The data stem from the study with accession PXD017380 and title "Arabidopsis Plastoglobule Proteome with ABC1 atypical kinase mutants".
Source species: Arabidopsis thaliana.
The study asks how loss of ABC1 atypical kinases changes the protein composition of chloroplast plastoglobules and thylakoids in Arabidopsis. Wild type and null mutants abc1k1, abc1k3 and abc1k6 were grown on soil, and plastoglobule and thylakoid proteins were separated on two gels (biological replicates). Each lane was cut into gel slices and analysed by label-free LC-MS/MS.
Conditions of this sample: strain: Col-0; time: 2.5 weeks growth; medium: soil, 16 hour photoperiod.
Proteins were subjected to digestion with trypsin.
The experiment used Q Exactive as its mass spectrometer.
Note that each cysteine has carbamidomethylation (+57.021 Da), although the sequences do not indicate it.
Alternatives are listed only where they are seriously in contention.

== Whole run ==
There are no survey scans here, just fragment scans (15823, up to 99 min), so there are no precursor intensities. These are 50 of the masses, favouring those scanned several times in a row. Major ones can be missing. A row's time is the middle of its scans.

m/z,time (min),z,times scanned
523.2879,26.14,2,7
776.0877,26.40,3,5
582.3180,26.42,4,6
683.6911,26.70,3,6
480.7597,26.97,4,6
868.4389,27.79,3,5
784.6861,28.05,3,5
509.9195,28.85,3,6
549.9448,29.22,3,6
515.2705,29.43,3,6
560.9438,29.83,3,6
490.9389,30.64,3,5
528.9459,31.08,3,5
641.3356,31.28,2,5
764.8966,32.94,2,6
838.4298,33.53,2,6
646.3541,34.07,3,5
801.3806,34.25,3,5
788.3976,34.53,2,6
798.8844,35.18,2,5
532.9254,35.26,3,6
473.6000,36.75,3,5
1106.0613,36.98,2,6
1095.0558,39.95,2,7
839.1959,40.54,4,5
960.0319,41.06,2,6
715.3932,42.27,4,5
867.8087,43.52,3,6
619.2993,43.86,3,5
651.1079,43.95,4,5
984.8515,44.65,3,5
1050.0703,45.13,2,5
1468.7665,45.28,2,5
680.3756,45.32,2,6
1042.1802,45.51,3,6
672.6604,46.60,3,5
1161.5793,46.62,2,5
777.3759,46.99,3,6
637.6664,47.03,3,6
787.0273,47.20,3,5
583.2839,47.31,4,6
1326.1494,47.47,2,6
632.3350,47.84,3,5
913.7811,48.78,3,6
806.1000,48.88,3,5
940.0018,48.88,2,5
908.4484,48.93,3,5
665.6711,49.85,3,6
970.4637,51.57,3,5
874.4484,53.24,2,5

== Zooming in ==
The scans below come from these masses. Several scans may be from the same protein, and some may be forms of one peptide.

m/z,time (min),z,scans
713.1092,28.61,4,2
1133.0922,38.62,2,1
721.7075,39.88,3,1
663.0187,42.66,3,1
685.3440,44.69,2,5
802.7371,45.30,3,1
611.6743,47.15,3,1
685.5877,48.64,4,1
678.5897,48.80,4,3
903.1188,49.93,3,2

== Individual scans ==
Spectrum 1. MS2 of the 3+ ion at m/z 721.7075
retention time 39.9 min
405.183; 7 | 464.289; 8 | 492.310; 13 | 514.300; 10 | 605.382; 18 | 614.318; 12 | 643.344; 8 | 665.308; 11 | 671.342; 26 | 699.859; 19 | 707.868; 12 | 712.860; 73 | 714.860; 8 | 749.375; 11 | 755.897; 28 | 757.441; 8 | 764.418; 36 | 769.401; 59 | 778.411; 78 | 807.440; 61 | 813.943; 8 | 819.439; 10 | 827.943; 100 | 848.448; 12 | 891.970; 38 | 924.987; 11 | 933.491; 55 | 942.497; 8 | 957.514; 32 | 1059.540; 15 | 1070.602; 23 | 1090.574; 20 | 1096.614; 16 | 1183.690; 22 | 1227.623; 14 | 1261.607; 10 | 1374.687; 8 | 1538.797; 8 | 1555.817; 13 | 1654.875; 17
Interpretation: LLQHLSDPWHNTIVQTFN (prob. 99%)
Peak assignments:
405.183; 7 = unassigned | 464.289; 8 = unassigned | 492.310; 13 = unassigned | 514.300; 10 = unassigned | 605.382; 18 = b5 | 614.318; 12 = b10^2 | 643.344; 8 = unassigned | 665.308; 11 = unassigned | 671.342; 26 = b11^2 | 699.859; 19 = unassigned | 707.868; 12 = unassigned | 712.860; 73 = b12-H2O^2 | 714.860; 8 = unassigned | 749.375; 11 = internal-PWHNTI | 755.897; 28 = unassigned | 757.441; 8 = unassigned | 764.418; 36 = unassigned | 769.401; 59 = b13-H2O^2 | 778.411; 78 = b13^2 | 807.440; 61 = b7 | 813.943; 8 = unassigned | 819.439; 10 = b14-NH3^2 | 827.943; 100 = b14^2 | 848.448; 12 = unassigned | 891.970; 38 = b15^2 | 924.987; 11 = unassigned | 933.491; 55 = b16-H2O^2 | 942.497; 8 = b16^2 | 957.514; 32 = unassigned | 1059.540; 15 = unassigned | 1070.602; 23 = unassigned | 1090.574; 20 = b9 | 1096.614; 16 = unassigned | 1183.690; 22 = unassigned | 1227.623; 14 = b10 | 1261.607; 10 = unassigned | 1374.687; 8 = unassigned | 1538.797; 8 = b13-NH3 | 1555.817; 13 = b13 | 1654.875; 17 = b14

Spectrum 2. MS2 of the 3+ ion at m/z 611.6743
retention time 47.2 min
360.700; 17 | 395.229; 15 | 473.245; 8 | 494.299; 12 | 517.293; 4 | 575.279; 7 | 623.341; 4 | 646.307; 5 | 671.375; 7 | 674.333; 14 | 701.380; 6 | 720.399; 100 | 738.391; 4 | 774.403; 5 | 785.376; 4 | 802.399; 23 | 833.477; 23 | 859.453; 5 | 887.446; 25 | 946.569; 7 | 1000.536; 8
Interpretation: IPSPEPVLGNKEKEPAK (prob. 70%)
Peak assignments:
360.700; 17 = unassigned | 395.229; 15 = b4 | 473.245; 8 = unassigned | 494.299; 12 = unassigned | 517.293; 4 = unassigned | 575.279; 7 = unassigned | 623.341; 4 = unassigned | 646.307; 5 = unassigned | 671.375; 7 = unassigned | 674.333; 14 = unassigned | 701.380; 6 = y6 | 720.399; 100 = b7 | 738.391; 4 = unassigned | 774.403; 5 = unassigned | 785.376; 4 = unassigned | 802.399; 23 = unassigned | 833.477; 23 = b8 | 859.453; 5 = unassigned | 887.446; 25 = unassigned | 946.569; 7 = unassigned | 1000.536; 8 = y9

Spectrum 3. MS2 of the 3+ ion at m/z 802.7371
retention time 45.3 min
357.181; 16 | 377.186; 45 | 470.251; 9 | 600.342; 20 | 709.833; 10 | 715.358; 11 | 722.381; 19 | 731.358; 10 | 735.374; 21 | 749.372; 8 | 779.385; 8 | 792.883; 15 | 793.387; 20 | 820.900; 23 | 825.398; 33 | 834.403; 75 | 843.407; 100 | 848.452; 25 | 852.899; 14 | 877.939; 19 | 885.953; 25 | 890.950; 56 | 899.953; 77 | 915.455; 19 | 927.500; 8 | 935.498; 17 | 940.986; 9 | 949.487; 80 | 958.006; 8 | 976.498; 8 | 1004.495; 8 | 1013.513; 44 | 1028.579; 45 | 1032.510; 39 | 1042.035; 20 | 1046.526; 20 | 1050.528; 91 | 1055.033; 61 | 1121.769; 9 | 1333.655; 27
Against scan 1, the neutral mass is about 243.09 Da heavier. Moved by the same mass, divided by the ion's charge: scan 1's b5 to 848.452 (b7 here), b7 to 1050.528 (b9 here), b9 to 1333.655 (b11 here), b11^2 to 792.883 (b13^2 here), b13^2 to 899.953 (b15^2 here).
Interpretation: ENLLQHLSDPWHNTIVQTFN (prob. 99%)
Peak assignments:
357.181; 16 = b3 | 377.186; 45 = unassigned | 470.251; 9 = unassigned | 600.342; 20 = unassigned | 709.833; 10 = unassigned | 715.358; 11 = unassigned | 722.381; 19 = unassigned | 731.358; 10 = unassigned | 735.374; 21 = b6 | 749.372; 8 = internal-PWHNTI | 779.385; 8 = unassigned | 792.883; 15 = b13^2 | 793.387; 20 = b13^2 M+1 | 820.900; 23 = unassigned | 825.398; 33 = unassigned | 834.403; 75 = b14-H2O^2 | 843.407; 100 = b14^2 | 848.452; 25 = b7 | 852.899; 14 = unassigned | 877.939; 19 = unassigned | 885.953; 25 = unassigned | 890.950; 56 = b15-H2O^2 | 899.953; 77 = b15^2 | 915.455; 19 = unassigned | 927.500; 8 = unassigned | 935.498; 17 = b8 | 940.986; 9 = b16-NH3^2 | 949.487; 80 = b16^2 | 958.006; 8 = unassigned | 976.498; 8 = unassigned | 1004.495; 8 = b17-H2O^2 | 1013.513; 44 = b17^2 | 1028.579; 45 = unassigned | 1032.510; 39 = b9-H2O | 1042.035; 20 = unassigned | 1046.526; 20 = unassigned | 1050.528; 91 = b9 | 1055.033; 61 = b18-H2O^2 | 1121.769; 9 = unassigned | 1333.655; 27 = b11

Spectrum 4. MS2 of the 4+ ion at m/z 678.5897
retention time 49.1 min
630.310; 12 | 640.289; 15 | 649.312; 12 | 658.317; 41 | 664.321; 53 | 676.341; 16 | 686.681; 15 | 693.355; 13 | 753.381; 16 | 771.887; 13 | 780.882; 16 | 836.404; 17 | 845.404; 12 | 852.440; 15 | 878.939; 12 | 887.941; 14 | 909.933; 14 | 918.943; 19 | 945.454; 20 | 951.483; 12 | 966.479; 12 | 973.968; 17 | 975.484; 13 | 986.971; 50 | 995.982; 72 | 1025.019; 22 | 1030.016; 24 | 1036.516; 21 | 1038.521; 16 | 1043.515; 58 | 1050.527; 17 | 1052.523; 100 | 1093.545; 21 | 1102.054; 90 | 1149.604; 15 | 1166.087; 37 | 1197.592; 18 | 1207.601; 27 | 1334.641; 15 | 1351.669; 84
Interpretation: GPFENLLQHLSDPW[Trp->Kynurenin]HNTIVQTFN (prob. 35%)
Peak assignments:
630.310; 12 = unassigned | 640.289; 15 = internal-PW[Trp->Kynurenin]HNT | 649.312; 12 = unassigned | 658.317; 41 = b6 | 664.321; 53 = b17^3 | 676.341; 16 = b12^2 | 686.681; 15 = unassigned | 693.355; 13 = unassigned | 753.381; 16 = unassigned | 771.887; 13 = unassigned | 780.882; 16 = unassigned | 836.404; 17 = unassigned | 845.404; 12 = unassigned | 852.440; 15 = unassigned | 878.939; 12 = unassigned | 887.941; 14 = unassigned | 909.933; 14 = unassigned | 918.943; 19 = unassigned | 945.454; 20 = b16^2 | 951.483; 12 = unassigned | 966.479; 12 = unassigned | 973.968; 17 = unassigned | 975.484; 13 = unassigned | 986.971; 50 = b17-H2O^2 | 995.982; 72 = b17^2 | 1025.019; 22 = unassigned | 1030.016; 24 = unassigned | 1036.516; 21 = b9 | 1038.521; 16 = unassigned | 1043.515; 58 = b18-H2O^2 | 1050.527; 17 = unassigned | 1052.523; 100 = b18^2 | 1093.545; 21 = b19-NH3^2 | 1102.054; 90 = b19^2 | 1149.604; 15 = b10 | 1166.087; 37 = b20^2 | 1197.592; 18 = unassigned | 1207.601; 27 = b21-H2O^2 | 1334.641; 15 = b12-NH3 | 1351.669; 84 = b12

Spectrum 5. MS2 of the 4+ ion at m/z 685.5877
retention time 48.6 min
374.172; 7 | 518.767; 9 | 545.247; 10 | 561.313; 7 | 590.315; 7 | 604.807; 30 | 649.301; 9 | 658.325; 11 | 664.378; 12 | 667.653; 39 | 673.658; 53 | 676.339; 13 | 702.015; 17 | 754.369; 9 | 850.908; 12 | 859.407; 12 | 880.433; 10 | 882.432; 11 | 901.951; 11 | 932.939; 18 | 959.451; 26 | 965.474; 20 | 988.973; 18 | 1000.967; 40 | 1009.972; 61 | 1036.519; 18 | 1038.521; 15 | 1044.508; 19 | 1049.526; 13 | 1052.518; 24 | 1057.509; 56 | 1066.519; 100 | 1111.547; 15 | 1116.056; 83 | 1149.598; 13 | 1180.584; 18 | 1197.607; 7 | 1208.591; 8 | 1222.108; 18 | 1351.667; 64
Interpretation: GPFENLLQHLSDPW[Dioxidation]HNTIVQTFN (prob. 35%)
Peak assignments:
374.172; 7 = internal-PFE | 518.767; 9 = b9^2 | 545.247; 10 = unassigned | 561.313; 7 = unassigned | 590.315; 7 = unassigned | 604.807; 30 = unassigned | 649.301; 9 = unassigned | 658.325; 11 = b6 | 664.378; 12 = unassigned | 667.653; 39 = unassigned | 673.658; 53 = b17^3 | 676.339; 13 = b12^2 | 702.015; 17 = unassigned | 754.369; 9 = b7-NH3 | 850.908; 12 = unassigned | 859.407; 12 = unassigned | 880.433; 10 = unassigned | 882.432; 11 = b8-NH3 | 901.951; 11 = unassigned | 932.939; 18 = unassigned | 959.451; 26 = b16^2 | 965.474; 20 = unassigned | 988.973; 18 = unassigned | 1000.967; 40 = b17-H2O^2 | 1009.972; 61 = b17^2 | 1036.519; 18 = b9 | 1038.521; 15 = unassigned | 1044.508; 19 = unassigned | 1049.526; 13 = unassigned | 1052.518; 24 = unassigned | 1057.509; 56 = b18-H2O^2 | 1066.519; 100 = b18^2 | 1111.547; 15 = unassigned | 1116.056; 83 = b19^2 | 1149.598; 13 = b10 | 1180.584; 18 = unassigned | 1197.607; 7 = unassigned | 1208.591; 8 = unassigned | 1222.108; 18 = b21-NH3^2 | 1351.667; 64 = b12

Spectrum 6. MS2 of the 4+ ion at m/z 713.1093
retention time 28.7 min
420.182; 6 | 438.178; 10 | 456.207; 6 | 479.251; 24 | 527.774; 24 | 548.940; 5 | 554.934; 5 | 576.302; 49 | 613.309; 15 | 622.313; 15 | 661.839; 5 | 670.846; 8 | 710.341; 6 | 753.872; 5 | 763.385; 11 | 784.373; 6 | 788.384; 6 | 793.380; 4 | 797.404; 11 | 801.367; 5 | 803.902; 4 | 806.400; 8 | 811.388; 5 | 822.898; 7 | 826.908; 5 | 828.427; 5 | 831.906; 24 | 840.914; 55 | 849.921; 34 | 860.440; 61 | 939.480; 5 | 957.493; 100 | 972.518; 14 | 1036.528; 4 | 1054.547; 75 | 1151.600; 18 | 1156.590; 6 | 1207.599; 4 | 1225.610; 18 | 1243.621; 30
Interpretation: EKAEDIDKNISPPSSSPPPPSAEEVTK (prob. 90%)
Peak assignments:
420.182; 6 = unassigned | 438.178; 10 = unassigned | 456.207; 6 = unassigned | 479.251; 24 = y9^2 | 527.774; 24 = y10^2 | 548.940; 5 = unassigned | 554.934; 5 = unassigned | 576.302; 49 = y11^2 | 613.309; 15 = b11-H2O^2 | 622.313; 15 = b11^2 | 661.839; 5 = b12-H2O^2 | 670.846; 8 = b12^2 | 710.341; 6 = unassigned | 753.872; 5 = b14-H2O^2 | 763.385; 11 = y7 | 784.373; 6 = unassigned | 788.384; 6 = unassigned | 793.380; 4 = unassigned | 797.404; 11 = b15-H2O^2 | 801.367; 5 = b7 | 803.902; 4 = y16^2 | 806.400; 8 = b15^2 | 811.388; 5 = unassigned | 822.898; 7 = unassigned | 826.908; 5 = unassigned | 828.427; 5 = unassigned | 831.906; 24 = unassigned | 840.914; 55 = b16-H2O^2 | 849.921; 34 = b16^2 | 860.440; 61 = y8 | 939.480; 5 = y9-H2O | 957.493; 100 = y9 | 972.518; 14 = unassigned | 1036.528; 4 = y10-H2O | 1054.547; 75 = y10 | 1151.600; 18 = y11 | 1156.590; 6 = b10 | 1207.599; 4 = unassigned | 1225.610; 18 = b11-H2O | 1243.621; 30 = b11

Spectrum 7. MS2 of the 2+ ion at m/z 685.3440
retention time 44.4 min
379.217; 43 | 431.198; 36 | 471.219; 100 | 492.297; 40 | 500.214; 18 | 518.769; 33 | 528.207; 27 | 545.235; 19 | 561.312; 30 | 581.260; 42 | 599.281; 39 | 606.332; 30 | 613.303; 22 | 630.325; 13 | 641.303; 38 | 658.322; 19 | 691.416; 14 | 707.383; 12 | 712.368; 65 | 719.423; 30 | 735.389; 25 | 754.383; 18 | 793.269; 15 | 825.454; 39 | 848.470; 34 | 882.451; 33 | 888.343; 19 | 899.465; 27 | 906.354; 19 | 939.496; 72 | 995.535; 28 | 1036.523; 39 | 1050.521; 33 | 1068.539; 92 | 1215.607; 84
Interpretation: GPFENLLQHLSD (prob. 99%)
Peak assignments:
379.217; 43 = unassigned | 431.198; 36 = b4 | 471.219; 100 = y4 | 492.297; 40 = internal-LLQH | 500.214; 18 = unassigned | 518.769; 33 = b9^2 | 528.207; 27 = b5-NH3 | 545.235; 19 = b5 | 561.312; 30 = unassigned | 581.260; 42 = y5-H2O | 599.281; 39 = y5 | 606.332; 30 = unassigned | 613.303; 22 = unassigned | 630.325; 13 = a6 | 641.303; 38 = b6-NH3 | 658.322; 19 = b6 | 691.416; 14 = unassigned | 707.383; 12 = unassigned | 712.368; 65 = y6 | 719.423; 30 = unassigned | 735.389; 25 = unassigned | 754.383; 18 = b7-NH3 | 793.269; 15 = unassigned | 825.454; 39 = y7 | 848.470; 34 = unassigned | 882.451; 33 = b8-NH3 | 888.343; 19 = unassigned | 899.465; 27 = b8 | 906.354; 19 = unassigned | 939.496; 72 = y8 | 995.535; 28 = unassigned | 1036.523; 39 = b9 | 1050.521; 33 = y9-H2O | 1068.539; 92 = y9 | 1215.607; 84 = y10

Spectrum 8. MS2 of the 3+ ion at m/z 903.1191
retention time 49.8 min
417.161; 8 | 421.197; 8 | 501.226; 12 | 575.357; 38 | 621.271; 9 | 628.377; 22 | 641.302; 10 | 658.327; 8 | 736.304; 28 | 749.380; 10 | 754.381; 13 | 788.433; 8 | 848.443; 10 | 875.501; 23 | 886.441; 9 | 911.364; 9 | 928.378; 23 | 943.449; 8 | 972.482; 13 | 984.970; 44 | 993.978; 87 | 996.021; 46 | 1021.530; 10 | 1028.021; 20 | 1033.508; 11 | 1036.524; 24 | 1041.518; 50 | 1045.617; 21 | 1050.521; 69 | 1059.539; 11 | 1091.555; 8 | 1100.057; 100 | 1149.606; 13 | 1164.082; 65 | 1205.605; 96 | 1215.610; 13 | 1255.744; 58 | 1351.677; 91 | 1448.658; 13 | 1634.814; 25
Against scan 3, this peptide measures about 301.15 Da heavier. Moved by the same mass: that scan's b3 to 658.327 (b6 here), b6 to 1036.524 (b9 here), b7 to 1149.606 (b10 here), b9 to 1351.677 (b12 here), b11 to 1634.814 (b14 here).
Interpretation: GPFENLLQHLSDPWHNTIVQTFN (prob. 99%)
Peak assignments:
417.161; 8 = unassigned | 421.197; 8 = internal-PWH | 501.226; 12 = unassigned | 575.357; 38 = unassigned | 621.271; 9 = unassigned | 628.377; 22 = unassigned | 641.302; 10 = b6-NH3 | 658.327; 8 = b6 | 736.304; 28 = unassigned | 749.380; 10 = internal-PWHNTI | 754.381; 13 = b7-NH3 | 788.433; 8 = unassigned | 848.443; 10 = unassigned | 875.501; 23 = unassigned | 886.441; 9 = b15^2 | 911.364; 9 = unassigned | 928.378; 23 = unassigned | 943.449; 8 = b16^2 | 972.482; 13 = unassigned | 984.970; 44 = b17-H2O^2 | 993.978; 87 = b17^2 | 996.021; 46 = unassigned | 1021.530; 10 = unassigned | 1028.021; 20 = unassigned | 1033.508; 11 = unassigned | 1036.524; 24 = b9 | 1041.518; 50 = b18-H2O^2 | 1045.617; 21 = unassigned | 1050.521; 69 = b18^2 | 1059.539; 11 = unassigned | 1091.555; 8 = b19-NH3^2 | 1100.057; 100 = b19^2 | 1149.606; 13 = b10 | 1164.082; 65 = b20^2 | 1205.605; 96 = b21-H2O^2 | 1215.610; 13 = unassigned | 1255.744; 58 = unassigned | 1351.677; 91 = b12 | 1448.658; 13 = unassigned | 1634.814; 25 = b14

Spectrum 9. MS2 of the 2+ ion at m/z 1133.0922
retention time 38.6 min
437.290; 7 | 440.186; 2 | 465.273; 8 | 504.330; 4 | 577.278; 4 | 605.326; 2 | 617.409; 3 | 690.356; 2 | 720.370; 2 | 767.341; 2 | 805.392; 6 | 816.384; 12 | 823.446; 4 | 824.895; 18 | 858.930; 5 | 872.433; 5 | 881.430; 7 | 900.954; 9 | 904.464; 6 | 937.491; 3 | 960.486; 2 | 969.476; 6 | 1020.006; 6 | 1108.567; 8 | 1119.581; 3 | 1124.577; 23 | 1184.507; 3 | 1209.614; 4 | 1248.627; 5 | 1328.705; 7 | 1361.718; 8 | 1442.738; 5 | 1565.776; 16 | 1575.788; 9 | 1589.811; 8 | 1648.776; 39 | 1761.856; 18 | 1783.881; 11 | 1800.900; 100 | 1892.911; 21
Interpretation: IITHPNFNGNTLD[Dehydrated]NDIMLIK (prob. 45%); IITHPNFNGNTLDND[Dehydrated]IMLIK (prob. 45%)
The doubt is over which residue is modified.
Peak assignments, taking the likeliest candidate:
437.290; 7 = a4 | 440.186; 2 = unassigned | 465.273; 8 = b4 | 504.330; 4 = y4 | 577.278; 4 = unassigned | 605.326; 2 = unassigned | 617.409; 3 = y5 | 690.356; 2 = unassigned | 720.370; 2 = unassigned | 767.341; 2 = unassigned | 805.392; 6 = unassigned | 816.384; 12 = b15-NH3^2 | 823.446; 4 = b7 | 824.895; 18 = b15^2 | 858.930; 5 = unassigned | 872.433; 5 = b16-H2O^2 | 881.430; 7 = b16^2 | 900.954; 9 = y16^2 | 904.464; 6 = unassigned | 937.491; 3 = b8 | 960.486; 2 = y17-H2O^2 | 969.476; 6 = y17^2 | 1020.006; 6 = y18^2 | 1108.567; 8 = b10 | 1119.581; 3 = unassigned | 1124.577; 23 = prec-NH3^2 | 1184.507; 3 = unassigned | 1209.614; 4 = b11 | 1248.627; 5 = unassigned | 1328.705; 7 = y12 | 1361.718; 8 = unassigned | 1442.738; 5 = y13 | 1565.776; 16 = unassigned | 1575.788; 9 = unassigned | 1589.811; 8 = y14 | 1648.776; 39 = b15 | 1761.856; 18 = b16 | 1783.881; 11 = y16-NH3 | 1800.900; 100 = y16 | 1892.911; 21 = b17

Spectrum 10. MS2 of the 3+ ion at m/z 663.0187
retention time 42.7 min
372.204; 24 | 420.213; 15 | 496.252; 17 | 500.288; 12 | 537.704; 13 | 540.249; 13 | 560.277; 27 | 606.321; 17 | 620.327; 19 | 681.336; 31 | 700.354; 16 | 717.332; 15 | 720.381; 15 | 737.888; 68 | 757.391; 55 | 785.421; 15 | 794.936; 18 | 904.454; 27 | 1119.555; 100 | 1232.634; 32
Interpretation: WGGVLLELSQFHSISDAK (prob. 90%)
Peak assignments:
372.204; 24 = unassigned | 420.213; 15 = y4 | 496.252; 17 = unassigned | 500.288; 12 = unassigned | 537.704; 13 = unassigned | 540.249; 13 = unassigned | 560.277; 27 = y10^2 | 606.321; 17 = unassigned | 620.327; 19 = y6 | 681.336; 31 = y12^2 | 700.354; 16 = unassigned | 717.332; 15 = unassigned | 720.381; 15 = unassigned | 737.888; 68 = y13^2 | 757.391; 55 = y7 | 785.421; 15 = y14-H2O^2 | 794.936; 18 = unassigned | 904.454; 27 = y8 | 1119.555; 100 = y10 | 1232.634; 32 = y11

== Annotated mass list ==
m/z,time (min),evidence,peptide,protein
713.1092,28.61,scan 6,EKAEDIDKNISPPSSSPPPPSAEEVTK,hypothetical protein (A0A7G2EE86)
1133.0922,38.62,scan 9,IITHPNFNGNTLD[Dehydrated]NDIMLIK (site uncertain),"Trypsin (P00761) of Sus scrofa, a contaminant"
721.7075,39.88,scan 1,LLQHLSDPWHNTIVQTFN,LHCA4
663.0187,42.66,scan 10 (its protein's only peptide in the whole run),WGGVLLELSQFHSISDAK,TOM20-3 (rests on one peptide)
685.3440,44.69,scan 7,GPFENLLQHLSD,LHCA4
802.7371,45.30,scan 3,ENLLQHLSDPWHNTIVQTFN,LHCA4
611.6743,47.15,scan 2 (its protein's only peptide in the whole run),IPSPEPVLGNKEKEPAK (uncertain),"T2J13.160, if the peptide is right (rests on one peptide)"
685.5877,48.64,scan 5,GPFENLLQHLSDPW[Dioxidation]HNTIVQTFN (only a guess),"LHCA4, if the peptide is right"
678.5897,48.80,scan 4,GPFENLLQHLSDPW[Trp->Kynurenin]HNTIVQTFN (only a guess),"LHCA4, if the peptide is right"
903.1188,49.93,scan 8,GPFENLLQHLSDPWHNTIVQTFN,LHCA4

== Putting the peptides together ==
- Scans 1, 3, 7 and 8: 4 peptides of Chlorophyll a-b binding protein 4, chloroplastic (LHCA4, P27521). These scans cover residues 229-251 of its 251 residues. Scans 4 and 5 may belong here too.